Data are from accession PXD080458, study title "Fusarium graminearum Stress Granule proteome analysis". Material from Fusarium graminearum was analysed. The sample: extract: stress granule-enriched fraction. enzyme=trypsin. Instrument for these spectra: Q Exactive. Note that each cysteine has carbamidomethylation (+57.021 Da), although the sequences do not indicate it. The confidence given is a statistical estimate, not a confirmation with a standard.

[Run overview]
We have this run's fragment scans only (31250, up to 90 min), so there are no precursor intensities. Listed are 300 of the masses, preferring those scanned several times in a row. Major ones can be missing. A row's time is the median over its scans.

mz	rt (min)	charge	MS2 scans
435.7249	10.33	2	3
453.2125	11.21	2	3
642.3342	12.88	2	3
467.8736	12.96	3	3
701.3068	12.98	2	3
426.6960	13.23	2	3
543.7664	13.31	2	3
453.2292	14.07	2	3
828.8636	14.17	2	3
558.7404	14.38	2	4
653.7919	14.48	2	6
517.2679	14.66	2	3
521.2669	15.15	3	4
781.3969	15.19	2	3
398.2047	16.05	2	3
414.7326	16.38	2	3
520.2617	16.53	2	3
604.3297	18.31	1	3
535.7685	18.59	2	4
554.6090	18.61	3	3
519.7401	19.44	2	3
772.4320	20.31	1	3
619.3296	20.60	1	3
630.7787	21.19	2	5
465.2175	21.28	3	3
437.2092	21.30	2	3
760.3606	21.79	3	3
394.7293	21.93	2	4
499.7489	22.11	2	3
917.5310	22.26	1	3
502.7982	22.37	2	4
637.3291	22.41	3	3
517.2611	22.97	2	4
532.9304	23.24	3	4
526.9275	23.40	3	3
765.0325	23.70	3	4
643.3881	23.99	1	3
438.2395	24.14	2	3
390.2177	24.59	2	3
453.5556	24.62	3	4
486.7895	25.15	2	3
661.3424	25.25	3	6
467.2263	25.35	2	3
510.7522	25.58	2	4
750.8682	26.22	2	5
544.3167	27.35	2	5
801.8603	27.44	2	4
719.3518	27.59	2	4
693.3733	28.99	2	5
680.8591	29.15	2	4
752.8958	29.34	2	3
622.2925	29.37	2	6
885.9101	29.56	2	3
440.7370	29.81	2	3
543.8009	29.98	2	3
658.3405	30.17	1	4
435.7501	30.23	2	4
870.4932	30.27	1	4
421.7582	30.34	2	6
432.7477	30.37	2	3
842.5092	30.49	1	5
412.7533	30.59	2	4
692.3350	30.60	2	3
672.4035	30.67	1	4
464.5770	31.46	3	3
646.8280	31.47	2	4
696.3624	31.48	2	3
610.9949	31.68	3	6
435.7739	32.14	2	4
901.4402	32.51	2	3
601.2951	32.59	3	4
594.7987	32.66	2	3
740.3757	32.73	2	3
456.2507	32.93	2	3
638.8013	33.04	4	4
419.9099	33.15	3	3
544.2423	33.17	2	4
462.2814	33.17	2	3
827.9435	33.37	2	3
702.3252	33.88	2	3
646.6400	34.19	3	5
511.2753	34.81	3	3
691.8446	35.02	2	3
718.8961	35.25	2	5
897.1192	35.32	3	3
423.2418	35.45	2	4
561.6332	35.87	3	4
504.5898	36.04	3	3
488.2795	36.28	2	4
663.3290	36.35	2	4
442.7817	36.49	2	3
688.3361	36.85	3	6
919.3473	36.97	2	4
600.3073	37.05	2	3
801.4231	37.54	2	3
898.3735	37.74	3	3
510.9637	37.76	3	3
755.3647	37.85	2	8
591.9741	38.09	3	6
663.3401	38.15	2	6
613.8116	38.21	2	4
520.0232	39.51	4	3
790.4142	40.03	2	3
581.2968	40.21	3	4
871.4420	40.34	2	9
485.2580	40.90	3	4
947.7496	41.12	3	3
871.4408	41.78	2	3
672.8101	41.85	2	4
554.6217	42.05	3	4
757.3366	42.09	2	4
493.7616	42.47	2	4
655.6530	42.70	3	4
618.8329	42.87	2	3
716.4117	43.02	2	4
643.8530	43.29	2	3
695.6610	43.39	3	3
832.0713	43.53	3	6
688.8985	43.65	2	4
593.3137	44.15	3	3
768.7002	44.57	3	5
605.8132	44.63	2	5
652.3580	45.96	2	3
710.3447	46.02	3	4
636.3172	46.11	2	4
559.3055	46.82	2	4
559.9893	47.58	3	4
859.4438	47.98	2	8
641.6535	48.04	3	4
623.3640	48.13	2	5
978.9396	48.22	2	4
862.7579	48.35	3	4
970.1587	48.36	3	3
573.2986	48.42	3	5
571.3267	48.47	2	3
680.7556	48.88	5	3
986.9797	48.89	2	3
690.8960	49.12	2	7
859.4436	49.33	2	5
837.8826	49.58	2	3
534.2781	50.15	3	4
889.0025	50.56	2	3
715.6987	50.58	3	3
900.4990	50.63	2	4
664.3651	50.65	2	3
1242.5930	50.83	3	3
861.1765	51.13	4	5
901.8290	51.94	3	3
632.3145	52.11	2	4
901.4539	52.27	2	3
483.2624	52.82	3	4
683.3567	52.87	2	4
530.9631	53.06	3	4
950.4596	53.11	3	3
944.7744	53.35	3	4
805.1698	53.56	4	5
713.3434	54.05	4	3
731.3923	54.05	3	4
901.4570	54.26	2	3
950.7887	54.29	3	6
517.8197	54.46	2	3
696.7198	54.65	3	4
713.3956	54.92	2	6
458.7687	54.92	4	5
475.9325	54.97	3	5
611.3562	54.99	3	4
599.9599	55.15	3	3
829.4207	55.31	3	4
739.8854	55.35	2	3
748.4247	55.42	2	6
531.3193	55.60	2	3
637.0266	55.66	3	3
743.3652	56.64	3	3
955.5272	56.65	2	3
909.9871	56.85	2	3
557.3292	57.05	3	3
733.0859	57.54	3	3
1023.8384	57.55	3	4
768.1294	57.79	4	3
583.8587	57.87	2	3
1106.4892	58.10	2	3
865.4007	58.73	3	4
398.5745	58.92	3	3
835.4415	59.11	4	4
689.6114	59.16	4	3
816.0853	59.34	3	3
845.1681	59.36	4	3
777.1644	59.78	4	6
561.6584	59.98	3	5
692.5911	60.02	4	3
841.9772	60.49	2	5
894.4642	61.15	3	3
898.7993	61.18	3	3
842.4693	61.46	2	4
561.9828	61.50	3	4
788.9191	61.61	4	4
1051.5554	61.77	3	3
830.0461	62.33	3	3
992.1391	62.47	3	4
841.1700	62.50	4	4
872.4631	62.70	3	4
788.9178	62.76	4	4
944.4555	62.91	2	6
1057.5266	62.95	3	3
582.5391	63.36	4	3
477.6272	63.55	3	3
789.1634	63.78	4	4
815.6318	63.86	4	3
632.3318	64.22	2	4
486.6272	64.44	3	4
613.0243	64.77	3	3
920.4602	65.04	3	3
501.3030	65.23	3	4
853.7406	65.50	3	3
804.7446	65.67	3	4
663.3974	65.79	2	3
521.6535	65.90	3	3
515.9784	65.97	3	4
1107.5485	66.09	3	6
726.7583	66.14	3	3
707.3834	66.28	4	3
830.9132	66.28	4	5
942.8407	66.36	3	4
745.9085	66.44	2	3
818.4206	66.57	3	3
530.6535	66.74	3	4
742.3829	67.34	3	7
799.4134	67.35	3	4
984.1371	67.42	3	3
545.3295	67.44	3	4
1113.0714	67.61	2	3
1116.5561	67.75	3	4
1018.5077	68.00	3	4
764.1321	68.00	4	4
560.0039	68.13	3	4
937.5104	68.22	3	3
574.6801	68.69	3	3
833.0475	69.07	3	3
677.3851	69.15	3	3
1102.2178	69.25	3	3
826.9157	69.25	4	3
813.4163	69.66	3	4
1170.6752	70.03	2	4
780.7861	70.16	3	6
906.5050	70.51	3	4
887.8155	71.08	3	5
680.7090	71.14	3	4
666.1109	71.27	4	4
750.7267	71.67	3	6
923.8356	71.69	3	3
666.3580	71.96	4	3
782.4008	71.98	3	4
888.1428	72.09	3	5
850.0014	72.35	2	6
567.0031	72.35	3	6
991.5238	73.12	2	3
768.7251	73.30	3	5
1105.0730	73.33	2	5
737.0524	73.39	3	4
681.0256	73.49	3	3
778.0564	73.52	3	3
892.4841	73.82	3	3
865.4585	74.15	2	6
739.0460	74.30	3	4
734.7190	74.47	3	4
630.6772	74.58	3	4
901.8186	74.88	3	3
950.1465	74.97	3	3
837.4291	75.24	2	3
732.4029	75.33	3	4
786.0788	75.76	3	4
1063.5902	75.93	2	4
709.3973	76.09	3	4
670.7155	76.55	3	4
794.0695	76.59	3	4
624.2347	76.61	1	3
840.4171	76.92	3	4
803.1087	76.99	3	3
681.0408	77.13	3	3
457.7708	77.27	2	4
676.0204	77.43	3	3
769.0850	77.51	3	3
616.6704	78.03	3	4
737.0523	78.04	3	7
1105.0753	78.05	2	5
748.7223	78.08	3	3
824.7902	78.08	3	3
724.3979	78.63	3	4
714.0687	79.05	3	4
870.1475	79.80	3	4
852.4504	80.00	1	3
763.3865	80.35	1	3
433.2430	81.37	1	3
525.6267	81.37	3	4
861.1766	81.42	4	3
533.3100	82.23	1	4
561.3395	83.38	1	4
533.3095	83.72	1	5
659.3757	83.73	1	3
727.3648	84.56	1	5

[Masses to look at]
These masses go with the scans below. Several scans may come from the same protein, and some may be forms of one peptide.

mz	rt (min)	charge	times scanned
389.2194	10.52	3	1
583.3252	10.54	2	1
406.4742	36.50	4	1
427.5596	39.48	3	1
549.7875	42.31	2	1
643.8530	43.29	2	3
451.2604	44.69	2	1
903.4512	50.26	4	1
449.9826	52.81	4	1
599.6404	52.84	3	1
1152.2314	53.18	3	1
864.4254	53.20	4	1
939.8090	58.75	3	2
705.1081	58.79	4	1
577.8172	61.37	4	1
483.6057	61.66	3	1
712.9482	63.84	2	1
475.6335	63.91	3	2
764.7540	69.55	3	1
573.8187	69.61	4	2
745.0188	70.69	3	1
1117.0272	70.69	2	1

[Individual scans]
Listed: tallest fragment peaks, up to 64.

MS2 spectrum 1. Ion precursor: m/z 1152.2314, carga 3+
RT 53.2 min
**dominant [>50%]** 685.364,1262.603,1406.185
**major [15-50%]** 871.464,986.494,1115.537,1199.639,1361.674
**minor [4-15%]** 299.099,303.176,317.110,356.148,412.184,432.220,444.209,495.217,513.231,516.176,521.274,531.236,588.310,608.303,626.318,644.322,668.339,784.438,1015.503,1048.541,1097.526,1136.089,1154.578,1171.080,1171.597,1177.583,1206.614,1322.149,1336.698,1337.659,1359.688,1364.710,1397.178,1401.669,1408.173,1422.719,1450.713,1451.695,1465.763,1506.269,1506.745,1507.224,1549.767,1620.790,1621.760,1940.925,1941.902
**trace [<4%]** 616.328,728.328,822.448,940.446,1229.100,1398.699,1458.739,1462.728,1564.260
Interpreted peaks: 303.176 -> y3 +AGR, 432.220 -> y4 +E, 588.310 -> y6 +GV, 685.364 -> y7 +P, 784.438 -> y8 +V, 871.464 -> y9 +S, 986.494 -> y10 +D, 1115.537 -> y11 +E, 1262.603 -> y12 +F, 1361.674 -> y13 +V, 1229.100 -> y22^2, 1322.149 -> y24^2 +GE, 1406.185 -> y26^2 +PA, 1506.269 -> y28^2 +SL, 1620.790 -> y30^2 +ND, 444.209 -> b4, 531.236 -> b5 +S, 644.322 -> b6 +L, 1154.578 -> b11, 626.318 -> b12^2 +P, 1364.710 -> b13 +I, 1465.763 -> b14 +T, 1462.728 -> b27^2, 668.339 -> y7-NH3, 1097.526 -> y11-H2O, 1397.178 -> y26-H2O^2, 513.231 -> b5-H2O, 616.328 -> a6, 299.099 -> internal-NDS-H2O, 317.110 -> internal-NDS, 356.148 -> internal-PEE, 516.176 -> internal-PEEC, 728.328 -> internal-PEECLV
Best match: TINDSLPAGERPITPEECLVFEDSVPGVEAGR 99%

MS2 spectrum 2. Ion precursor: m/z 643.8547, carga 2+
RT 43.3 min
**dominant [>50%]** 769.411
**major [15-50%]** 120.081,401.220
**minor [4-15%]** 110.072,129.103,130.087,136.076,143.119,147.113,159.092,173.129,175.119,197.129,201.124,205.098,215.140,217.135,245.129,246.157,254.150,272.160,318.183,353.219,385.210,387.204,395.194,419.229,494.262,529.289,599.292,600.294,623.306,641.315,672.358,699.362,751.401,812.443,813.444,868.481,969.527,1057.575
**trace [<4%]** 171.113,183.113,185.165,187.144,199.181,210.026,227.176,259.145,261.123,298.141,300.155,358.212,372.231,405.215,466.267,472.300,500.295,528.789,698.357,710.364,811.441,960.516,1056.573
Interpreted peaks: 147.113 -> y1 +K, 672.358 -> y6, 769.411 -> y7 +P, 385.210 -> y7^2, 868.481 -> y8 +V, 969.527 -> y9 +T, 205.098 -> b2 +FG, 318.183 -> b3 +I, 419.229 -> b4 +T, 129.103 -> y1-H2O, 130.087 -> y1-NH3, 751.401 -> y7-H2O, 401.220 -> b4-H2O, 143.119 -> internal-GI-CO, 171.113 -> internal-GI, 173.129 -> internal-TV-CO, 183.113 -> internal-TV-H2O, 187.144 -> internal-IT-CO, 197.129 -> internal-VP, 201.124 -> internal-TV, 215.140 -> internal-IT, 254.150 -> internal-GIT-H2O, 272.160 -> internal-GIT, 298.141 -> internal-PAE, 300.155 -> internal-AEV, 395.194 -> internal-PPAE, 494.262 -> internal-PPAEV, 623.306 -> internal-PPAEVE, 120.081 -> imm(F)
Best match: FGITVPPAEVEK 99%

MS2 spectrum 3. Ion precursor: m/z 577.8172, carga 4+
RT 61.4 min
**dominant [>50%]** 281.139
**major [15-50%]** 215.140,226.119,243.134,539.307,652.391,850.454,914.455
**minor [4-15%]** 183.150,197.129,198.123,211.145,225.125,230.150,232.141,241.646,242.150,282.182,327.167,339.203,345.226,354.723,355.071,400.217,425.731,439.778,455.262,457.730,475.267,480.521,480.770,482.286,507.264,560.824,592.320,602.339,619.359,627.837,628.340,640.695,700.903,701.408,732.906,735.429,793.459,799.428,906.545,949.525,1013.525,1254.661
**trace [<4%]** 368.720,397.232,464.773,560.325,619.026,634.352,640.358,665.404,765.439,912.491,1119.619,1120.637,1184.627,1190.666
Interpreted peaks: 232.141 -> y2 +GR, 345.226 -> y3 +L, 482.286 -> y4 +H, 241.646 -> y4^2, 539.307 -> y5 +G, 652.391 -> y6 +L, 799.428 -> y7 +M(ox), 400.217 -> y7^2, 914.455 -> y8 +D, 457.730 -> y8^2, 1013.525 -> y9 +V, 507.264 -> y9^2, 592.320 -> y11^2 +GI, 1254.661 -> y12 +A, 627.837 -> y12^2, 732.906 -> y14^2 +PL, 640.358 -> y18^3, 480.521 -> y18^4, 243.134 -> b2 +EL, 735.429 -> y7-CH4SO, 850.454 -> y8-CH4SO, 425.731 -> y8-CH4SO^2, 949.525 -> y9-CH4SO, 475.267 -> y9-CH4SO^2, 1190.666 -> y12-CH4SO, 700.903 -> y14-CH4SO^2, 225.125 -> b2-H2O, 215.140 -> a2, 242.150 -> internal-LAG, 282.182 -> internal-PLA, 327.167 -> internal-PQT, 339.203 -> internal-PLAG, 455.262 -> internal-PQTK, 665.404 -> internal-PQTKPL, 480.770 -> y18^4+i, 628.340 -> y12^2+i, 640.695 -> y18^3+i, 701.408 -> y14-CH4SO^2+i
Best match: ELFPQTKPLAGIVDM(ox)LGHLGR 99%

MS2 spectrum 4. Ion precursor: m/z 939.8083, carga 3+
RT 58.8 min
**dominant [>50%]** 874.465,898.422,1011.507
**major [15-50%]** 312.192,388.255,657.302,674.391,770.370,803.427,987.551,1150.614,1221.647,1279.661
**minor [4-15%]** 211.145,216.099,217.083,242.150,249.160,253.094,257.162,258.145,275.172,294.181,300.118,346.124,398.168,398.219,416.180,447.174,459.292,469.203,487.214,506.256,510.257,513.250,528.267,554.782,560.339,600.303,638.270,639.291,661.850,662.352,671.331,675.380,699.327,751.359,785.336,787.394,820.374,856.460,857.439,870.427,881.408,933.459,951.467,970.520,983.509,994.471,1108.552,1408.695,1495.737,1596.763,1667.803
Interpreted peaks: 275.172 -> y2 +QK, 388.255 -> y3 +L, 459.292 -> y4 +A, 560.339 -> y5 +T, 674.391 -> y6 +N, 803.427 -> y7 +E, 874.465 -> y8 +A, 987.551 -> y9 +I, 1150.614 -> y10 +Y, 1279.661 -> y11 +E, 1408.695 -> y12 +E, 1495.737 -> y13 +S, 1596.763 -> y14 +T, 398.219 -> b3 +IFH, 513.250 -> b4 +D, 699.327 -> b5 +W, 770.370 -> b6 +A, 898.422 -> b7 +Q, 1011.507 -> b8 +L, 506.256 -> b8^2, 1108.552 -> b9 +P, 554.782 -> b9^2, 1221.647 -> b10 +I, 661.850 -> b11^2 +T, 1667.803 -> b14 +SEE, 257.162 -> y2-H2O, 258.145 -> y2-NH3, 856.460 -> y8-H2O, 857.439 -> y8-NH3, 970.520 -> y9-NH3, 881.408 -> b7-NH3, 994.471 -> b8-NH3, 671.331 -> a5, 870.427 -> a7, 983.509 -> a8, 211.145 -> internal-LP, 216.099 -> internal-NT, 217.083 -> internal-SE, 242.150 -> internal-QL, 253.094 -> internal-HD, 294.181 -> internal-PIT-H2O, 312.192 -> internal-PIT, 346.124 -> internal-SEE, 416.180 -> internal-AENT, 447.174 -> internal-TSEE, 528.267 -> internal-PITSE, 662.352 -> b11^2+i
Best match: IFHDWAQLPITSEEYIAENTALQK 99%

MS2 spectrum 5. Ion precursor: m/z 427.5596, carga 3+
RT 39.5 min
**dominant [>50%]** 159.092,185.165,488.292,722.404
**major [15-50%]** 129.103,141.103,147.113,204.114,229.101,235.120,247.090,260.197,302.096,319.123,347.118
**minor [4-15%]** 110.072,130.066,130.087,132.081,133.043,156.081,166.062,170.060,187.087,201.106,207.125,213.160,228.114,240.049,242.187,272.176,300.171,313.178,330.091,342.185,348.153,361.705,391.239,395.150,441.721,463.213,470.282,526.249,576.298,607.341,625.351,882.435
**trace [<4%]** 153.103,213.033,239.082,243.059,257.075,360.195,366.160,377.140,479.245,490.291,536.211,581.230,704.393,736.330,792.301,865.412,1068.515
Interpreted peaks: 147.113 -> y1 +K, 260.197 -> y2 +L, 391.239 -> y3 +M, 488.292 -> y4 +P, 625.351 -> y5 +H, 313.178 -> y5^2, 722.404 -> y6 +P, 361.705 -> y6^2, 882.435 -> y7 +C, 441.721 -> y7^2, 1068.515 -> y8 +W, 213.160 -> b2 +VI, 129.103 -> y1-H2O, 130.087 -> y1-NH3, 242.187 -> y2-H2O, 470.282 -> y4-H2O, 865.412 -> y7-NH3, 526.249 -> y8-NH3^2, 185.165 -> a2, 201.106 -> internal-PM-CO, 207.125 -> internal-PH-CO, 229.101 -> internal-PM, 235.120 -> internal-PH, 272.176 -> internal-IW-CO, 300.171 -> internal-IW, 319.123 -> internal-WC-CO, 342.185 -> internal-PML, 347.118 -> internal-WC, 366.160 -> internal-HPM, 395.150 -> internal-CPH, 463.213 -> internal-PHPM, 479.245 -> internal-HPML, 576.298 -> internal-PHPML, 581.230 -> internal-WCPH, 110.072 -> imm(H), 133.043 -> imm(C(cam)), 159.092 -> imm(W)
Best match: VIWCPHPMLK 99%

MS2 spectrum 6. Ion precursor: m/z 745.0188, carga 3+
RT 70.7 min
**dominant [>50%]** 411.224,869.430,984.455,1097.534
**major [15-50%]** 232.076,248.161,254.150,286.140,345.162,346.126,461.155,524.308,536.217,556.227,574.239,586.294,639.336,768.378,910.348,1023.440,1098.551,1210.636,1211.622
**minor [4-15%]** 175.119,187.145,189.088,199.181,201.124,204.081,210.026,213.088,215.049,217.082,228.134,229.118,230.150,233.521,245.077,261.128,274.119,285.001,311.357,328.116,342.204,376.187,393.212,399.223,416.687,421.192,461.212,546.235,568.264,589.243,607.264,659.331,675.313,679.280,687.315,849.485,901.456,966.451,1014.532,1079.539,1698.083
Interpreted peaks: 248.161 -> y2 +TK, 411.224 -> y3 +Y, 524.308 -> y4 +I, 639.336 -> y5 +D, 768.378 -> y6 +E, 869.430 -> y7 +T, 984.455 -> y8 +D, 1097.534 -> y9 +L, 1210.636 -> y10 +L, 232.076 -> b2 +AC, 345.162 -> b3 +L, 607.264 -> b5 +FD, 910.348 -> b8 +MDG, 1023.440 -> b9 +L, 230.150 -> y2-H2O, 393.212 -> y3-H2O, 966.451 -> y8-H2O, 1079.539 -> y9-H2O, 589.243 -> b5-H2O, 204.081 -> a2, 189.088 -> internal-DT-CO, 201.124 -> internal-LD-CO, 217.082 -> internal-DT, 229.118 -> internal-LD, 245.077 -> internal-ED, 286.140 -> internal-DGL, 328.116 -> internal-DTE-H2O, 342.204 -> internal-LLD, 346.126 -> internal-DTE, 376.187 -> internal-LFD, 399.223 -> internal-DGLL, 421.192 -> internal-CLF, 461.155 -> internal-DTED, 536.217 -> internal-CLFD
Best match: ACLFDMDGLLLDTEDIYTK 99%

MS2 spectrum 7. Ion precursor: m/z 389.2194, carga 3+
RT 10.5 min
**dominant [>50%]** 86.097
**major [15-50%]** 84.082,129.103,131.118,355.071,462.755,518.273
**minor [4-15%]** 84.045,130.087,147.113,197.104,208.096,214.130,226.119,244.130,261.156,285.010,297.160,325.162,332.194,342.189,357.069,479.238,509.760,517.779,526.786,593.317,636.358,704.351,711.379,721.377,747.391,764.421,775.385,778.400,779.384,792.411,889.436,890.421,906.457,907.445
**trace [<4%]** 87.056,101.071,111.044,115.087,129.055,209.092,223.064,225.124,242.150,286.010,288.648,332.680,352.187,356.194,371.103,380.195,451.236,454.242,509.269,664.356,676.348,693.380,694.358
Interpreted peaks: 147.113 -> y1 +K, 261.156 -> y2 +N, 332.194 -> y3 +A, 711.379 -> y7, 356.194 -> y7^2, 462.755 -> y9^2 +GR, 526.786 -> y10^2 +Q, 242.150 -> b2 +LQ, 129.103 -> y1-H2O, 130.087 -> y1-NH3, 244.130 -> y2-NH3, 694.358 -> y7-NH3, 454.242 -> y9-NH3^2, 518.273 -> y10-NH3^2, 225.124 -> b2-NH3, 214.130 -> internal-GR, 226.119 -> internal-PQ, 342.189 -> internal-QGR, 380.195 -> internal-PGPQ, 84.045 -> imm(Q-NH3), 84.082 -> imm(K-NH3), 86.097 -> imm(L/I), 87.056 -> imm(N), 101.071 -> imm(Q)
Best match: LQGRPGPQANK 99%

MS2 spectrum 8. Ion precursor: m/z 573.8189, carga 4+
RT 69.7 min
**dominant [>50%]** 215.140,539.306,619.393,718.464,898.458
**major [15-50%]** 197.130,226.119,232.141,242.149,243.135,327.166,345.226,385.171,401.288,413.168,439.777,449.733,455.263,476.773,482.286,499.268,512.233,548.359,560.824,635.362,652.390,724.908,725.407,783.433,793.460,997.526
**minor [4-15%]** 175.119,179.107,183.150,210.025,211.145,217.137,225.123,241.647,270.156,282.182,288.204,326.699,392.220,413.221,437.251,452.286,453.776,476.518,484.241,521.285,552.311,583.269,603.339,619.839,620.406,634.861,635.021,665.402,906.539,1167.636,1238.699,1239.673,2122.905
Compared with scan 3, this peptide measures about 15.99 Da lighter. Recurring here: scan 3's b2, y2, y3, y4, y4^2, y5 and y6. Shifted by that mass, divided by the ion's charge: scan 3's y7 to 783.433, y7^2 to 392.220, y8 to 898.458, y8^2 to 449.733, y9 to 997.526.
Interpreted peaks: 175.119 -> y1 +R, 232.141 -> y2 +G, 345.226 -> y3 +L, 482.286 -> y4 +H, 241.647 -> y4^2, 539.306 -> y5 +G, 270.156 -> y5^2, 652.390 -> y6 +L, 326.699 -> y6^2, 783.433 -> y7 +M, 392.220 -> y7^2, 898.458 -> y8 +D, 449.733 -> y8^2, 997.526 -> y9 +V, 499.268 -> y9^2, 1167.636 -> y11 +GI, 619.839 -> y12^2 +A, 724.908 -> y14^2 +PL, 635.021 -> y18^3, 476.518 -> y18^4, 243.135 -> b2 +EL, 635.362 -> y6-NH3, 225.123 -> b2-H2O, 215.140 -> a2, 183.150 -> internal-PL-CO, 211.145 -> internal-PL, 226.119 -> internal-PQ, 242.149 -> internal-LAG, 282.182 -> internal-PLA, 327.166 -> internal-PQT, 452.286 -> internal-PLAGI, 455.263 -> internal-PQTK, 665.402 -> internal-PQTKPL, 725.407 -> y14^2+i
Best match: ELFPQTKPLAGIVDMLGHLGR 99%

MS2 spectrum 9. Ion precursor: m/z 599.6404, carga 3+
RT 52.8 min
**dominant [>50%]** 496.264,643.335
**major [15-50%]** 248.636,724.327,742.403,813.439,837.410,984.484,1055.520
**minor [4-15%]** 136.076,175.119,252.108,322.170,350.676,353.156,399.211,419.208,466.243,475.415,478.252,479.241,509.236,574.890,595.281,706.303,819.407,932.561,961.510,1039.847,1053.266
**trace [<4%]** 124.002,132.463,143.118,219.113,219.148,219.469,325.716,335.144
Interpreted peaks: 175.119 -> y1 +R, 399.211 -> y3 +SH, 496.264 -> y4 +P, 248.636 -> y4^2, 643.335 -> y5 +F, 322.170 -> y5^2, 742.403 -> y6 +V, 813.439 -> y7 +A, 353.156 -> b3 +TNH, 466.243 -> b4 +L, 595.281 -> b5 +E, 724.327 -> b6 +E, 837.410 -> b7 +L, 419.208 -> b7^2, 984.484 -> b8 +F, 1055.520 -> b9 +A, 478.252 -> y4-H2O, 479.241 -> y4-NH3, 335.144 -> b3-H2O, 819.407 -> b7-H2O, 219.113 -> internal-FA, 252.108 -> internal-NH, 509.236 -> internal-HLEE
Best match: TNHLEELFAVFPSHR 99%

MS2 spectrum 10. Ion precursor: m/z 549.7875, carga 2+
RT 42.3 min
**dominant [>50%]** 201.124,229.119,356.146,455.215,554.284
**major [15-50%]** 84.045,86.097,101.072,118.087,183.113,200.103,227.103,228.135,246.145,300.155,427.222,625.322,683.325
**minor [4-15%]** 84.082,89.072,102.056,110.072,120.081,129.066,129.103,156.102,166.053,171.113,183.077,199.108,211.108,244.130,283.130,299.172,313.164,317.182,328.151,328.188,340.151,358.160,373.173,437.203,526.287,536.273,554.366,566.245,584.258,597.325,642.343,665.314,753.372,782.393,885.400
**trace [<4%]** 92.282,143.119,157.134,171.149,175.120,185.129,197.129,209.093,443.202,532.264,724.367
Interpreted peaks: 118.087 -> y1 +V, 246.145 -> y2 +Q, 317.182 -> y3 +A, 229.119 -> b2 +EV, 455.215 -> b4 +PE, 584.258 -> b5 +E, 683.325 -> b6 +V, 782.393 -> b7 +V, 228.135 -> y2-H2O, 299.172 -> y3-H2O, 300.155 -> y3-NH3, 211.108 -> b2-H2O, 437.203 -> b4-H2O, 566.245 -> b5-H2O, 665.314 -> b6-H2O, 102.056 -> a1, 201.124 -> a2, 427.222 -> a4, 328.188 -> internal-EVV, 340.151 -> internal-EEV-H2O, 356.146 -> internal-PEE, 358.160 -> internal-EEV, 554.284 -> internal-PEEVV, 625.322 -> internal-PEEVVA, 84.045 -> imm(E-H2O), 101.072 -> imm(Q)
Best match: EVPEEVVAQV 99%

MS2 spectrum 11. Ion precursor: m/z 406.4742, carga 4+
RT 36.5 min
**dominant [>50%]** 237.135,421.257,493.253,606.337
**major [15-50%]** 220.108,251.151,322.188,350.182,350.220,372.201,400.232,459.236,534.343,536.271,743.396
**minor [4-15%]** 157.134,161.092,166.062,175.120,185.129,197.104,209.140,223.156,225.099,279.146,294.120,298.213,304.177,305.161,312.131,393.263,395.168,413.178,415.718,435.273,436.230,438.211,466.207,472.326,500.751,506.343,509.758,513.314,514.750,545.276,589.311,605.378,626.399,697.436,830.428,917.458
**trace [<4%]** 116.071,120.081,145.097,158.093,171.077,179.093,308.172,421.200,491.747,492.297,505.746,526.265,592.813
Interpreted peaks: 175.120 -> y1 +R, 322.188 -> y2 +F, 436.230 -> y3 +N, 493.253 -> y4 +G, 606.337 -> y5 +L, 743.396 -> y6 +H, 372.201 -> y6^2, 830.428 -> y7 +S, 415.718 -> y7^2, 917.458 -> y8 +S, 459.236 -> y8^2, 509.758 -> y9^2 +T, 545.276 -> y10^2 +A, 237.135 -> b2 +VH, 350.220 -> b3 +I, 421.257 -> b4 +A, 534.343 -> b5 +L, 605.378 -> b6 +A, 158.093 -> y1-NH3, 304.177 -> y2-H2O, 305.161 -> y2-NH3, 589.311 -> y5-NH3, 500.751 -> y9-H2O^2, 536.271 -> y10-H2O^2, 592.813 -> y11-H2O^2, 209.140 -> a2, 393.263 -> a4, 506.343 -> a5, 197.104 -> internal-SH-CO, 223.156 -> internal-HI-CO, 225.099 -> internal-SH, 251.151 -> internal-HI, 294.120 -> internal-SSH-H2O, 308.172 -> internal-HLG, 312.131 -> internal-SSH, 413.178 -> internal-TSSH, 435.273 -> internal-HIAL, 120.081 -> imm(F)
Best match: VHIALATSSHLGNFR 99%
Likely also present: LALIPQR [z=2] - 185.129 -> b2, 298.213 -> b3, 400.232 -> y3, 513.314 -> y4, 626.399 -> y5, 697.436 -> y6

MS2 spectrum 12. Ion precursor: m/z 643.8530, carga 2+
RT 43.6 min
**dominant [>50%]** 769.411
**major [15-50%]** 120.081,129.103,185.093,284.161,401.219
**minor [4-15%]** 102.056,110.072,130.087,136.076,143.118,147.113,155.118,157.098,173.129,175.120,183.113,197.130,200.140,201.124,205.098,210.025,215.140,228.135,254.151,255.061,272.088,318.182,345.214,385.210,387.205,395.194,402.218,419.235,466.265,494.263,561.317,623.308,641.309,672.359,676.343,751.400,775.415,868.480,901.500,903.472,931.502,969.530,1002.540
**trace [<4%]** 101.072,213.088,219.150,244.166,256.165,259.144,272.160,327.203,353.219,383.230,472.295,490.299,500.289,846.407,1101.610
The same precursor as scan 2 and at about the same time. The peaks in common include that scan's b2, b3, y1, y6, y7, y7^2, y8 and y9.
Interpreted peaks: 147.113 -> y1 +K, 672.359 -> y6, 769.411 -> y7 +P, 385.210 -> y7^2, 868.480 -> y8 +V, 969.530 -> y9 +T, 205.098 -> b2 +FG, 318.182 -> b3 +I, 129.103 -> y1-H2O, 130.087 -> y1-NH3, 751.400 -> y7-H2O, 561.317 -> y11-H2O^2, 401.219 -> b4-H2O, 500.289 -> b5-H2O, 254.151 -> internal-GIT-H2O, 272.160 -> internal-GIT, 395.194 -> internal-PPAE, 494.263 -> internal-PPAEV, 623.308 -> internal-PPAEVE, 102.056 -> imm(E), 120.081 -> imm(F)
Best match: FGITVPPAEVEK 99%

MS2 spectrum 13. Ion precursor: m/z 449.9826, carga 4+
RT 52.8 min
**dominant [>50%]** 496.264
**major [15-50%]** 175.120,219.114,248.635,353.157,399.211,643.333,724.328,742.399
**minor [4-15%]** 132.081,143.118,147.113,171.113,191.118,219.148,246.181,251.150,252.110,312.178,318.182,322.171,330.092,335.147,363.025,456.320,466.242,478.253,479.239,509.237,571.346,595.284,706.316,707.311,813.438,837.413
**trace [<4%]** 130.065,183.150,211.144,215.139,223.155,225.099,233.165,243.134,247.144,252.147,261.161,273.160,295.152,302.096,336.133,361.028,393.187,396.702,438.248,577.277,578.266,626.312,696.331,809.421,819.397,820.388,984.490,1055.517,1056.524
The same neutral mass as scan 9, at another charge and at about the same time. The peaks in common include scan 9's y1, y3, y4, y4^2, y5, y5^2, y6 and y7.
Interpreted peaks: 175.120 -> y1 +R, 312.178 -> y2 +H, 399.211 -> y3 +S, 496.264 -> y4 +P, 248.635 -> y4^2, 643.333 -> y5 +F, 322.171 -> y5^2, 742.399 -> y6 +V, 813.438 -> y7 +A, 353.157 -> b3 +TNH, 466.242 -> b4 +L, 595.284 -> b5 +E, 724.328 -> b6 +E, 837.413 -> b7 +L, 984.490 -> b8 +F, 1055.517 -> b9 +A, 295.152 -> y2-NH3, 478.253 -> y4-H2O, 479.239 -> y4-NH3, 626.312 -> y5-NH3, 335.147 -> b3-H2O, 336.133 -> b3-NH3, 577.277 -> b5-H2O, 706.316 -> b6-H2O, 819.397 -> b7-H2O, 820.388 -> b7-NH3, 438.248 -> a4, 696.331 -> a6, 809.421 -> a7, 143.118 -> internal-AV-CO, 171.113 -> internal-AV, 191.118 -> internal-FA-CO, 215.139 -> internal-LE-CO, 219.114 -> internal-FA, 219.148 -> internal-VF-CO, 223.155 -> internal-HL-CO, 225.099 -> internal-SH, 233.165 -> internal-LF-CO, 243.134 -> internal-LE, 247.144 -> internal-VF, 251.150 -> internal-HL, 252.110 -> internal-NH, 261.161 -> internal-LF, 318.182 -> internal-FAV, 509.237 -> internal-HLEE
Best match: TNHLEELFAVFPSHR 99%

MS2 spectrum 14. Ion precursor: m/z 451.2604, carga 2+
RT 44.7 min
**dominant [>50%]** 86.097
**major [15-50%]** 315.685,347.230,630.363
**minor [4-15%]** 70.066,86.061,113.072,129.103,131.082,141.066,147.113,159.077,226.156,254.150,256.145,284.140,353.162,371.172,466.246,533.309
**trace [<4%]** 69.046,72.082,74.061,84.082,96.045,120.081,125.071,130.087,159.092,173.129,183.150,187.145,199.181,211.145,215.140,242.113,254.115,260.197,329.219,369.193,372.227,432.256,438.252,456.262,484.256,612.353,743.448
Interpreted peaks: 147.113 -> y1 +K, 260.197 -> y2 +I, 347.230 -> y3 +S, 533.309 -> y4 +W, 630.363 -> y5 +P, 315.685 -> y5^2, 743.448 -> y6 +L, 372.227 -> y6^2, 159.077 -> b2 +GT, 129.103 -> y1-H2O, 130.087 -> y1-NH3, 329.219 -> y3-H2O, 612.353 -> y5-H2O, 141.066 -> b2-H2O, 254.150 -> b3-H2O, 131.082 -> a2, 183.150 -> internal-LP-CO, 187.145 -> internal-TL-CO, 211.145 -> internal-LP, 215.140 -> internal-TL, 256.145 -> internal-PW-CO, 284.140 -> internal-PW, 353.162 -> internal-PWS-H2O, 371.172 -> internal-PWS, 484.256 -> internal-LPWS, 70.066 -> imm(P), 74.061 -> imm(T), 84.082 -> imm(K-NH3), 86.097 -> imm(L/I), 159.092 -> imm(W)
Best match: GTLPWSIK 99%

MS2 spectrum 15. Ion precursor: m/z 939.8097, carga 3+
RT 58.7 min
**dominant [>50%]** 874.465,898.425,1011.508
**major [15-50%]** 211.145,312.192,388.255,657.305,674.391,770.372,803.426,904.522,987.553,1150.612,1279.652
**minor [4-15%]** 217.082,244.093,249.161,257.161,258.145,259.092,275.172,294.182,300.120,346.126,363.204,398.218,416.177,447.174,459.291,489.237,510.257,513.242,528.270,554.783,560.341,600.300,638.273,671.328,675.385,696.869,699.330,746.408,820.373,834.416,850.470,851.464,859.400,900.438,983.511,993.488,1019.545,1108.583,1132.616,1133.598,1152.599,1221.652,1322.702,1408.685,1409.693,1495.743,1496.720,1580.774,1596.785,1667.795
Same precursor as scan 4 and at about the same time. Recurring here: scan 4's y7, y8, y9, y10, y11, y12, y13 and y14.
Interpreted peaks: 275.172 -> y2 +QK, 388.255 -> y3 +L, 459.291 -> y4 +A, 560.341 -> y5 +T, 674.391 -> y6 +N, 803.426 -> y7 +E, 874.465 -> y8 +A, 987.553 -> y9 +I, 1150.612 -> y10 +Y, 1279.652 -> y11 +E, 1408.685 -> y12 +E, 1495.743 -> y13 +S, 1596.785 -> y14 +T, 398.218 -> b3 +IFH, 513.242 -> b4 +D, 699.330 -> b5 +W, 770.372 -> b6 +A, 898.425 -> b7 +Q, 1011.508 -> b8 +L, 554.783 -> b9^2 +P, 1221.652 -> b10 +I, 1322.702 -> b11 +T, 1667.795 -> b14 +SEE, 834.416 -> b14^2, 257.161 -> y2-H2O, 258.145 -> y2-NH3, 1132.616 -> y10-H2O, 1133.598 -> y10-NH3, 993.488 -> b8-H2O, 671.328 -> a5, 983.511 -> a8, 211.145 -> internal-LP, 217.082 -> internal-SE, 244.093 -> internal-EN, 259.092 -> internal-EE, 294.182 -> internal-PIT-H2O, 312.192 -> internal-PIT, 346.126 -> internal-SEE, 416.177 -> internal-AENT, 447.174 -> internal-TSEE, 528.270 -> internal-PITSE, 1409.693 -> y12+i
Best match: IFHDWAQLPITSEEYIAENTALQK 99%

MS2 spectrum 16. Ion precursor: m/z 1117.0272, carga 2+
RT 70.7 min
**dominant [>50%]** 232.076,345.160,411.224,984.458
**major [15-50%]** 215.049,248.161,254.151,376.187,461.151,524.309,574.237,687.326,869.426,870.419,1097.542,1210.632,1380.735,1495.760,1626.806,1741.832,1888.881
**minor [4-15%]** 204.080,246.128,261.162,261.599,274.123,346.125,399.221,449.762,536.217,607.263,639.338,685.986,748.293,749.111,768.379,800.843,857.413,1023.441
Same neutral mass as scan 6, at another charge and at about the same time. Shared peaks include that scan's y3, y4, y5, y6, y7, y8, y9 and y10.
Interpreted peaks: 248.161 -> y2 +TK, 411.224 -> y3 +Y, 524.309 -> y4 +I, 639.338 -> y5 +D, 768.379 -> y6 +E, 869.426 -> y7 +T, 984.458 -> y8 +D, 1097.542 -> y9 +L, 1210.632 -> y10 +L, 1380.735 -> y12 +GL, 1495.760 -> y13 +D, 1626.806 -> y14 +M, 1741.832 -> y15 +D, 1888.881 -> y16 +F, 232.076 -> b2 +AC, 345.160 -> b3 +L, 607.263 -> b5 +FD, 1023.441 -> b9, 204.080 -> a2, 246.128 -> internal-CL-CO, 261.162 -> internal-LF, 274.123 -> internal-CL, 346.125 -> internal-DTE, 376.187 -> internal-LFD, 461.151 -> internal-DTED, 536.217 -> internal-CLFD
Best match: ACLFDMDGLLLDTEDIYTK 99%

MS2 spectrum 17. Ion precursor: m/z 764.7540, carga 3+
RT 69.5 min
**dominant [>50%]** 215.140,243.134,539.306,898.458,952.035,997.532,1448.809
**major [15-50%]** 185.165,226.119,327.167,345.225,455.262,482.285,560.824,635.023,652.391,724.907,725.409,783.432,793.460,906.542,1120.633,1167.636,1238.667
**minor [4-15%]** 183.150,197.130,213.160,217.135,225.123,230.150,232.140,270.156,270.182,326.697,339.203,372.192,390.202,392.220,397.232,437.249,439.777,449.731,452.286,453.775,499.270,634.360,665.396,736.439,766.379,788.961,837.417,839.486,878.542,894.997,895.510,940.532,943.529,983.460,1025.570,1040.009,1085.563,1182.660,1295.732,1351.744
The same neutral mass as scan 8, in a different charge state and at about the same time. Recurring here: that scan's y7^2, y8, y8^2, y9, y9^2, y11, y14^2 and y18^3.
Interpreted peaks: 232.140 -> y2 +GR, 345.225 -> y3 +L, 482.285 -> y4 +H, 539.306 -> y5 +G, 270.156 -> y5^2, 652.391 -> y6 +L, 326.697 -> y6^2, 783.432 -> y7 +M, 392.220 -> y7^2, 898.458 -> y8 +D, 449.731 -> y8^2, 997.532 -> y9 +V, 499.270 -> y9^2, 1167.636 -> y11 +GI, 1238.667 -> y12 +A, 1351.744 -> y13 +L, 1448.809 -> y14 +P, 724.907 -> y14^2, 788.961 -> y15^2 +K, 839.486 -> y16^2 +T, 952.035 -> y18^2 +PQ, 635.023 -> y18^3, 1025.570 -> y19^2 +F, 243.134 -> b2 +EL, 390.202 -> b3 +F, 1182.660 -> b11, 1295.732 -> b12 +I, 894.997 -> y17-NH3^2, 943.529 -> y18-NH3^2, 225.123 -> b2-H2O, 372.192 -> b3-H2O, 215.140 -> a2, 185.165 -> internal-IV-CO, 213.160 -> internal-IV, 226.119 -> internal-PQ, 230.150 -> internal-TK, 270.182 -> internal-GIV, 327.167 -> internal-PQT, 339.203 -> internal-PLAG, 452.286 -> internal-PLAGI, 455.262 -> internal-PQTK, 665.396 -> internal-PQTKPL, 725.409 -> y14^2+i
Best match: ELFPQTKPLAGIVDMLGHLGR 99%

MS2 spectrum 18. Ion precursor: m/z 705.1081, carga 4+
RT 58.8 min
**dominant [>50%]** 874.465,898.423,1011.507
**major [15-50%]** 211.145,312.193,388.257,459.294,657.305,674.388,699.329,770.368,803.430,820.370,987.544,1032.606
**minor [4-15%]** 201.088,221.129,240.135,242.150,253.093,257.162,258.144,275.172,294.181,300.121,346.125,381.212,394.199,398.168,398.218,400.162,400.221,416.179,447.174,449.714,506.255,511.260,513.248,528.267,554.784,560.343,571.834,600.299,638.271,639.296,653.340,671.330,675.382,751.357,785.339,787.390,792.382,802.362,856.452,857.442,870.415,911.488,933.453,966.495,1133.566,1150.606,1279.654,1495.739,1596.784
The same neutral mass as scan 4, in a different charge state and at about the same time. Shared peaks include that scan's y6, y7, y8, y9, y10, y11, y13 and y14.
Interpreted peaks: 275.172 -> y2 +QK, 388.257 -> y3 +L, 459.294 -> y4 +A, 560.343 -> y5 +T, 674.388 -> y6 +N, 803.430 -> y7 +E, 874.465 -> y8 +A, 987.544 -> y9 +I, 1150.606 -> y10 +Y, 1279.654 -> y11 +E, 1495.739 -> y13 +SE, 1596.784 -> y14 +T, 398.218 -> b3 +IFH, 513.248 -> b4 +D, 699.329 -> b5 +W, 770.368 -> b6 +A, 898.423 -> b7 +Q, 449.714 -> b7^2, 1011.507 -> b8 +L, 506.255 -> b8^2, 554.784 -> b9^2 +P, 257.162 -> y2-H2O, 258.144 -> y2-NH3, 856.452 -> y8-H2O, 857.442 -> y8-NH3, 653.340 -> b11-NH3^2, 671.330 -> a5, 201.088 -> internal-AE, 211.145 -> internal-LP, 242.150 -> internal-QL, 253.093 -> internal-HD, 294.181 -> internal-PIT-H2O, 312.193 -> internal-PIT, 346.125 -> internal-SEE, 400.162 -> internal-FHD, 400.221 -> internal-NTAL, 416.179 -> internal-AENT, 447.174 -> internal-TSEE, 528.267 -> internal-PITSE
Best match: IFHDWAQLPITSEEYIAENTALQK 99%

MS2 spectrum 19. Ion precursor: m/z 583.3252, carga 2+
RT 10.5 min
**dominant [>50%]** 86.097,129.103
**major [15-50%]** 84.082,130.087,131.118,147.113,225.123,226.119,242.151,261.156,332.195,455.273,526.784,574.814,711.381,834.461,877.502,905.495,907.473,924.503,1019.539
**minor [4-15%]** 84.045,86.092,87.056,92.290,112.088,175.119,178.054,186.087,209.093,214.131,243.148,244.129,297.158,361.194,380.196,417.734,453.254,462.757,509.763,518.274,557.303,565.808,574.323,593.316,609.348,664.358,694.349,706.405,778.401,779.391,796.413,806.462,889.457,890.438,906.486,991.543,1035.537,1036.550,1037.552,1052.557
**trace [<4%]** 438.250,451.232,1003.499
Same neutral mass as scan 7, in a different charge state and at about the same time. Recurring here: scan 7's b2, y1, y2, y3, y7, y9^2 and y10^2.
Interpreted peaks: 147.113 -> y1 +K, 261.156 -> y2 +N, 332.195 -> y3 +A, 557.303 -> y5 +PQ, 711.381 -> y7 +PG, 924.503 -> y9 +GR, 462.757 -> y9^2, 1052.557 -> y10 +Q, 526.784 -> y10^2, 242.151 -> b2 +LQ, 455.273 -> b4 +GR, 609.348 -> b6 +PG, 706.405 -> b7 +P, 834.461 -> b8 +Q, 417.734 -> b8^2, 905.495 -> b9 +A, 453.254 -> b9^2, 1019.539 -> b10 +N, 129.103 -> y1-H2O, 130.087 -> y1-NH3, 243.148 -> y2-H2O, 244.129 -> y2-NH3, 694.349 -> y7-NH3, 907.473 -> y9-NH3, 1035.537 -> y10-NH3, 518.274 -> y10-NH3^2, 225.123 -> b2-NH3, 438.250 -> b4-NH3, 806.462 -> a8, 877.502 -> a9, 991.543 -> a10, 574.323 -> p-H2O^2, 574.814 -> p-NH3^2, 186.087 -> internal-QG, 214.131 -> internal-GR, 226.119 -> internal-PQ, 297.158 -> internal-PQA, 380.196 -> internal-PGPQ, 451.232 -> internal-PGPQA, 84.045 -> imm(Q-NH3), 84.082 -> imm(K-NH3), 86.097 -> imm(L/I), 87.056 -> imm(N), 112.088 -> imm(R-NH3)
Best match: LQGRPGPQANK 99%

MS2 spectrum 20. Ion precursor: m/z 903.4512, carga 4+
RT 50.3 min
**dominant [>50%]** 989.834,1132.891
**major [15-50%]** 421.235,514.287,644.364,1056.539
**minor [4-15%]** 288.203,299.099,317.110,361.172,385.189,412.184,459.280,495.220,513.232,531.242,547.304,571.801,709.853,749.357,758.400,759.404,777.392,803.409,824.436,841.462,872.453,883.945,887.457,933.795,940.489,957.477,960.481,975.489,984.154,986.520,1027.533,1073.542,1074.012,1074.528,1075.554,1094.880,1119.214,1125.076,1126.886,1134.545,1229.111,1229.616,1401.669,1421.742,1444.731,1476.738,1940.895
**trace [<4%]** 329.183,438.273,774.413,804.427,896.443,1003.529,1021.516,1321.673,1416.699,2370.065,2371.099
Compared with scan 1, this peptide measures about 156.10 Da heavier. Shared peaks include that scan's b5. Shifted by that mass: that scan's y3 to 459.280 (y4 here), y7 to 841.462 (y8 here).
Interpreted peaks: 459.280 -> y4, 841.462 -> y8, 421.235 -> y8^2, 514.287 -> y10^2 +SV, 571.801 -> y11^2 +D, 709.853 -> y13^2 +FE, 960.481 -> y17^2, 1229.111 -> y22^2, 933.795 -> y25^3 +GER, 957.477 -> y26^3 +A, 989.834 -> y27^3 +P, 1027.533 -> y28^3 +L, 1056.539 -> y29^3 +S, 1094.880 -> y30^3 +D, 1132.891 -> y31^3 +N, 329.183 -> b3 +TIN, 531.242 -> b5 +DS, 824.436 -> y8-NH3, 1401.669 -> y13-NH3, 513.232 -> b5-H2O, 299.099 -> internal-NDS-H2O, 317.110 -> internal-NDS, 1229.616 -> y22^2+i
Best match: TINDSLPAGERPITPEECLVFEDSVPGVEAGRR 90%

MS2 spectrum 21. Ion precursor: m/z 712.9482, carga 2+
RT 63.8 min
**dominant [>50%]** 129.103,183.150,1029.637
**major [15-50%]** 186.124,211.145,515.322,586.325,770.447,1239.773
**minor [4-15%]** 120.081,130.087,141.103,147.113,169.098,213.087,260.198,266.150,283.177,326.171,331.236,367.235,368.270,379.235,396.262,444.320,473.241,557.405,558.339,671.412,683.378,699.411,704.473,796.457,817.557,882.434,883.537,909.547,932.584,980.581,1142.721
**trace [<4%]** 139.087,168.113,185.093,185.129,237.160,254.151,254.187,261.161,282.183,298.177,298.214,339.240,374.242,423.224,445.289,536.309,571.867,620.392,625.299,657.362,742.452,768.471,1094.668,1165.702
Interpreted peaks: 147.113 -> y1 +K, 260.198 -> y2 +L, 331.236 -> y3 +A, 444.320 -> y4 +L, 557.405 -> y5 +L, 704.473 -> y6 +F, 817.557 -> y7 +I, 932.584 -> y8 +D, 1029.637 -> y9 +P, 515.322 -> y9^2, 1142.721 -> y10 +L, 571.867 -> y10^2, 1239.773 -> y11 +P, 620.392 -> y11^2, 186.124 -> b2 +GK, 283.177 -> b3 +P, 396.262 -> b4 +L, 1094.668 -> b10, 1165.702 -> b11 +A, 129.103 -> y1-H2O, 130.087 -> y1-NH3, 168.113 -> b2-H2O, 169.098 -> b2-NH3, 266.150 -> b3-NH3, 379.235 -> b4-NH3, 368.270 -> a4, 183.150 -> internal-PL-CO, 185.093 -> internal-PD-CO, 185.129 -> internal-LA, 211.145 -> internal-PL, 213.087 -> internal-PD, 261.161 -> internal-IF, 298.214 -> internal-LLA, 326.171 -> internal-LPD, 339.240 -> internal-KPL, 374.242 -> internal-IFL, 423.224 -> internal-PLPD, 473.241 -> internal-PDIF, 536.309 -> internal-PLPDI, 586.325 -> internal-PDIFL, 683.378 -> internal-PLPDIF, 699.411 -> internal-PDIFLL, 120.081 -> imm(F)
Best match: GKPLPDIFLLALK 99%

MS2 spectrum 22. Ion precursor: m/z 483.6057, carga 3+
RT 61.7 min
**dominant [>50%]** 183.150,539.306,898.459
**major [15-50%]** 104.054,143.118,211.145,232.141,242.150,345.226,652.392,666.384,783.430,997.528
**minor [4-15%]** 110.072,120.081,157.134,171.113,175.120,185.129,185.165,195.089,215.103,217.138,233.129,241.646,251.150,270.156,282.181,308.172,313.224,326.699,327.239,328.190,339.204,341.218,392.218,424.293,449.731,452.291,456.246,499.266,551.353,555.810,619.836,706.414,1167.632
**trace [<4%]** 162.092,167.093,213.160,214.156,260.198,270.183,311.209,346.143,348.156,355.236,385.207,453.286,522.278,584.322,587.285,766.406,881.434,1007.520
Compared with scan 17, this peptide measures about 843.44 Da lighter. Shared peaks include scan 17's y6^2, y7, y7^2, y8, y8^2, y9, y9^2 and y11. Moved by the same mass: that scan's b12 to 452.291 (b5 here).
Interpreted peaks: 175.120 -> y1 +R, 232.141 -> y2 +G, 345.226 -> y3 +L, 241.646 -> y4^2 +H, 539.306 -> y5 +G, 270.156 -> y5^2, 652.392 -> y6 +L, 326.699 -> y6^2, 783.430 -> y7 +M, 392.218 -> y7^2, 898.459 -> y8 +D, 449.731 -> y8^2, 997.528 -> y9 +V, 499.266 -> y9^2, 555.810 -> y10^2 +I, 1167.632 -> y11 +G, 584.322 -> y11^2, 619.836 -> y12^2 +A, 211.145 -> b2 +PL, 282.181 -> b3 +A, 339.204 -> b4 +G, 452.291 -> b5 +I, 551.353 -> b6 +V, 666.384 -> b7 +D, 522.278 -> y5-NH3, 766.406 -> y7-NH3, 881.434 -> y8-NH3, 183.150 -> a2, 311.209 -> a4, 424.293 -> a5, 143.118 -> internal-GI-CO, 157.134 -> internal-LA-CO, 167.093 -> internal-GH-CO, 171.113 -> internal-GI, 185.129 -> internal-LA, 185.165 -> internal-IV-CO, 195.089 -> internal-GH, 213.160 -> internal-IV, 215.103 -> internal-VD, 242.150 -> internal-LAG, 251.150 -> internal-HL, 270.183 -> internal-GIV, 308.172 -> internal-LGH, 328.190 -> internal-IVD, 341.218 -> internal-AGIV, 346.143 -> internal-VDM, 355.236 -> internal-LAGI, 385.207 -> internal-GIVD, 104.054 -> imm(M), 110.072 -> imm(H)
Best match: PLAGIVDMLGHLGR 99%

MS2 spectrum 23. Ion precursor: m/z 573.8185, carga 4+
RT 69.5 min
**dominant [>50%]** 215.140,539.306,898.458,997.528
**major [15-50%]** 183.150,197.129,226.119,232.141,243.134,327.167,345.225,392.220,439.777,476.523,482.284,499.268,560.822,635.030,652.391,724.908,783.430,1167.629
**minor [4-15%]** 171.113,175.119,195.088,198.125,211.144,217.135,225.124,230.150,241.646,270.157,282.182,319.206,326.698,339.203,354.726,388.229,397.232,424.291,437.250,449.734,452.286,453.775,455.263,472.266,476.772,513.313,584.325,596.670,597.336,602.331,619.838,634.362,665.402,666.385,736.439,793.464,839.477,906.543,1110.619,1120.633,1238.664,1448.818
The same precursor as scan 8 and at about the same time. The peaks in common include that scan's y8^2, y9, y9^2, y11, y12^2, y14^2, y18^3 and y18^4.
Interpreted peaks: 175.119 -> y1 +R, 232.141 -> y2 +G, 345.225 -> y3 +L, 482.284 -> y4 +H, 241.646 -> y4^2, 539.306 -> y5 +G, 270.157 -> y5^2, 652.391 -> y6 +L, 326.698 -> y6^2, 783.430 -> y7 +M, 392.220 -> y7^2, 898.458 -> y8 +D, 449.734 -> y8^2, 997.528 -> y9 +V, 499.268 -> y9^2, 1110.619 -> y10 +I, 1167.629 -> y11 +G, 584.325 -> y11^2, 1238.664 -> y12 +A, 619.838 -> y12^2, 1448.818 -> y14 +PL, 724.908 -> y14^2, 839.477 -> y16^2 +TK, 635.030 -> y18^3 +PQ, 476.523 -> y18^4, 243.134 -> b2 +EL, 225.124 -> b2-H2O, 215.140 -> a2, 171.113 -> internal-GI, 183.150 -> internal-PL-CO, 195.088 -> internal-GH, 198.125 -> internal-PQ-CO, 211.144 -> internal-PL, 226.119 -> internal-PQ, 230.150 -> internal-TK, 282.182 -> internal-PLA, 327.167 -> internal-PQT, 339.203 -> internal-PLAG, 452.286 -> internal-PLAGI, 455.263 -> internal-PQTK, 665.402 -> internal-PQTKPL, 476.772 -> y18^4+i
Best match: ELFPQTKPLAGIVDMLGHLGR 99%

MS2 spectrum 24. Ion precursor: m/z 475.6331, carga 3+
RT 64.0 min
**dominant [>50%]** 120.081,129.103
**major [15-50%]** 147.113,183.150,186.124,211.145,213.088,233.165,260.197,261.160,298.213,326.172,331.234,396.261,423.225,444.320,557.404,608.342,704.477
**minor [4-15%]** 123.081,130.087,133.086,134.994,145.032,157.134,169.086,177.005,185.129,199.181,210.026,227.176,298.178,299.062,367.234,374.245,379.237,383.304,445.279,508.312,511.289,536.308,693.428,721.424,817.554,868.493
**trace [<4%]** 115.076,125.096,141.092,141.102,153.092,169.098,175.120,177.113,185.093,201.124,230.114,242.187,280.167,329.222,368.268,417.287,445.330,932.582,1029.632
Same neutral mass as scan 21, at another charge and at about the same time. The peaks in common include scan 21's y2, y3, y4, y5, y6, y7, y8 and y9.
Interpreted peaks: 147.113 -> y1 +K, 260.197 -> y2 +L, 331.234 -> y3 +A, 444.320 -> y4 +L, 557.404 -> y5 +L, 704.477 -> y6 +F, 817.554 -> y7 +I, 932.582 -> y8 +D, 1029.632 -> y9 +P, 186.124 -> b2 +GK, 396.261 -> b4 +PL, 608.342 -> b6 +PD, 721.424 -> b7 +I, 868.493 -> b8 +F, 129.103 -> y1-H2O, 130.087 -> y1-NH3, 242.187 -> y2-H2O, 169.098 -> b2-NH3, 133.086 -> b3-H2O^2, 379.237 -> b4-NH3, 368.268 -> a4, 693.428 -> a7, 157.134 -> internal-LA-CO, 183.150 -> internal-PL-CO, 185.093 -> internal-PD-CO, 185.129 -> internal-LA, 199.181 -> internal-LL-CO, 211.145 -> internal-PL, 213.088 -> internal-PD, 227.176 -> internal-LL, 233.165 -> internal-IF-CO, 261.160 -> internal-IF, 298.213 -> internal-LLA, 326.172 -> internal-LPD, 374.245 -> internal-IFL, 423.225 -> internal-PLPD, 445.279 -> internal-FLLA, 536.308 -> internal-PLPDI, 120.081 -> imm(F)
Best match: GKPLPDIFLLALK 99%

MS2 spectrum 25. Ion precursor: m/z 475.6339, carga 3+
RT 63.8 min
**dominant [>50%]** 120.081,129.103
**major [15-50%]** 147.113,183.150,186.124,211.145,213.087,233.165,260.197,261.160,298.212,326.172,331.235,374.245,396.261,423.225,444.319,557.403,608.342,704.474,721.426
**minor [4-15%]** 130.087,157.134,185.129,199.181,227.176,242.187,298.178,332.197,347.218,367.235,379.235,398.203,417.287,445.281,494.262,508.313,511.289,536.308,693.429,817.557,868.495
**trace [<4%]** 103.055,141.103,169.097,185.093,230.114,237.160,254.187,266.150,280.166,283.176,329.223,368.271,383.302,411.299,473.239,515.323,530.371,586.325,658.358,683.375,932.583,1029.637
Same neutral mass as scan 21, at another charge and at about the same time. The peaks in common include scan 21's y3, y4, y5, y6, y7, y8, y9 and y9^2.
Interpreted peaks: 147.113 -> y1 +K, 260.197 -> y2 +L, 331.235 -> y3 +A, 444.319 -> y4 +L, 557.403 -> y5 +L, 704.474 -> y6 +F, 817.557 -> y7 +I, 932.583 -> y8 +D, 1029.637 -> y9 +P, 515.323 -> y9^2, 186.124 -> b2 +GK, 283.176 -> b3 +P, 396.261 -> b4 +L, 608.342 -> b6 +PD, 721.426 -> b7 +I, 868.495 -> b8 +F, 129.103 -> y1-H2O, 130.087 -> y1-NH3, 242.187 -> y2-H2O, 169.097 -> b2-NH3, 266.150 -> b3-NH3, 379.235 -> b4-NH3, 693.429 -> a7, 157.134 -> internal-LA-CO, 183.150 -> internal-PL-CO, 185.093 -> internal-PD-CO, 185.129 -> internal-LA, 199.181 -> internal-LL-CO, 211.145 -> internal-PL, 213.087 -> internal-PD, 227.176 -> internal-LL, 233.165 -> internal-IF-CO, 261.160 -> internal-IF, 298.212 -> internal-LLA, 326.172 -> internal-LPD, 374.245 -> internal-IFL, 411.299 -> internal-LLAL, 423.225 -> internal-PLPD, 445.281 -> internal-FLLA, 473.239 -> internal-PDIF, 536.308 -> internal-PLPDI, 586.325 -> internal-PDIFL, 683.375 -> internal-PLPDIF, 120.081 -> imm(F)
Best match: GKPLPDIFLLALK 99%

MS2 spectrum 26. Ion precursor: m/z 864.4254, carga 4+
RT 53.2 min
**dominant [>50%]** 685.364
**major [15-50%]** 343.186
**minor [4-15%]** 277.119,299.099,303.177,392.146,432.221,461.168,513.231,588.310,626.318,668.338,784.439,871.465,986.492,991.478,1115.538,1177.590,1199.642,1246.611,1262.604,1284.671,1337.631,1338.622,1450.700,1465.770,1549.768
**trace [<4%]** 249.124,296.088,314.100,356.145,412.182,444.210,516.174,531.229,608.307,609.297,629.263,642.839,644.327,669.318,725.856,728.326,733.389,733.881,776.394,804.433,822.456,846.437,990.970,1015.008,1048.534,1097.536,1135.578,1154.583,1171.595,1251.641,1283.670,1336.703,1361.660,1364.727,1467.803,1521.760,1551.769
The same neutral mass as scan 1, in a different charge state and at about the same time. The peaks in common include scan 1's y4, y6, y7, y8, y9, y10, y11 and y12.
Interpreted peaks: 303.177 -> y3 +AGR, 432.221 -> y4 +E, 588.310 -> y6 +GV, 685.364 -> y7 +P, 343.186 -> y7^2, 784.439 -> y8 +V, 871.465 -> y9 +S, 986.492 -> y10 +D, 1115.538 -> y11 +E, 1262.604 -> y12 +F, 444.210 -> b4, 644.327 -> b6 +SL, 1154.583 -> b11, 1251.641 -> b12 +P, 626.318 -> b12^2, 1364.727 -> b13 +I, 1465.770 -> b14 +T, 733.389 -> b14^2, 846.437 -> b16^2 +PE, 990.970 -> b18^2 +EC, 668.338 -> y7-NH3, 1097.536 -> y11-H2O, 513.231 -> b5-H2O, 249.124 -> internal-FE-CO, 277.119 -> internal-FE, 356.145 -> internal-PEE, 392.146 -> internal-FED, 516.174 -> internal-PEEC, 629.263 -> internal-PEECL, 728.326 -> internal-PEECLV, 991.478 -> b18^2+i
Best match: TINDSLPAGERPITPEECLVFEDSVPGVEAGR 99%

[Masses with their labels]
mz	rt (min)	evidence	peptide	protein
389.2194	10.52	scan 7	LQGRPGPQANK	GS1 protein (A0A2H3GUV8)
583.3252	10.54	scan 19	LQGRPGPQANK	GS1 protein (A0A2H3GUV8)
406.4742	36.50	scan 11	VHIALATSSHLGNFR	GS1 protein (A0A2H3GUV8)
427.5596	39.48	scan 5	VIWCPHPMLK	GS1 protein (A0A2H3GUV8)
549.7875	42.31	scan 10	EVPEEVVAQV	GS1 protein (A0A2H3GUV8)
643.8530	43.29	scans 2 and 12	FGITVPPAEVEK	GS1 protein (A0A2H3GUV8)
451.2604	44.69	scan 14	GTLPWSIK	GS1 protein (A0A2H3GUV8)
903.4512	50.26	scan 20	TINDSLPAGERPITPEECLVFEDSVPGVEAGRR	GS1 protein (A0A2H3GUV8)
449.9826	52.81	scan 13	TNHLEELFAVFPSHR	GS1 protein (A0A2H3GUV8)
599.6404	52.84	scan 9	TNHLEELFAVFPSHR	GS1 protein (A0A2H3GUV8)
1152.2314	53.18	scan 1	TINDSLPAGERPITPEECLVFEDSVPGVEAGR	GS1 protein (A0A2H3GUV8)
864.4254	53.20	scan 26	TINDSLPAGERPITPEECLVFEDSVPGVEAGR	GS1 protein (A0A2H3GUV8)
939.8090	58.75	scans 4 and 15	IFHDWAQLPITSEEYIAENTALQK	GS1 protein (A0A2H3GUV8)
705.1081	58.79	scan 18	IFHDWAQLPITSEEYIAENTALQK	GS1 protein (A0A2H3GUV8)
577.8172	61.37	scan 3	ELFPQTKPLAGIVDM(ox)LGHLGR	GS1 protein (A0A2H3GUV8)
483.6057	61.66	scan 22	PLAGIVDMLGHLGR	GS1 protein (A0A2H3GUV8)
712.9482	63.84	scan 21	GKPLPDIFLLALK	GS1 protein (A0A2H3GUV8)
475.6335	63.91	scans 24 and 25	GKPLPDIFLLALK	GS1 protein (A0A2H3GUV8)
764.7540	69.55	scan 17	ELFPQTKPLAGIVDMLGHLGR	GS1 protein (A0A2H3GUV8)
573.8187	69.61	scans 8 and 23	ELFPQTKPLAGIVDMLGHLGR	GS1 protein (A0A2H3GUV8)
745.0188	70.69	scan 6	ACLFDMDGLLLDTEDIYTK	GS1 protein (A0A2H3GUV8)
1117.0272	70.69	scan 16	ACLFDMDGLLLDTEDIYTK	GS1 protein (A0A2H3GUV8)

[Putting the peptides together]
- Scans 1, 2, 3, 4, 5, 6, 7, 8, 9, 10, 11, 12, 13, 14, 15, 16, 17, 18, 19, 20, 21, 22, 23, 24, 25 and 26: 14 peptides of GS1 protein (FUG_LOCUS416579, A0A2H3GUV8, Gibberella zeae). These scans cover residues 12-30, 42-49, 52-107, 129-143, 146-160, 174-219, 224-233, 281-292 and 298-307 of its 307 residues.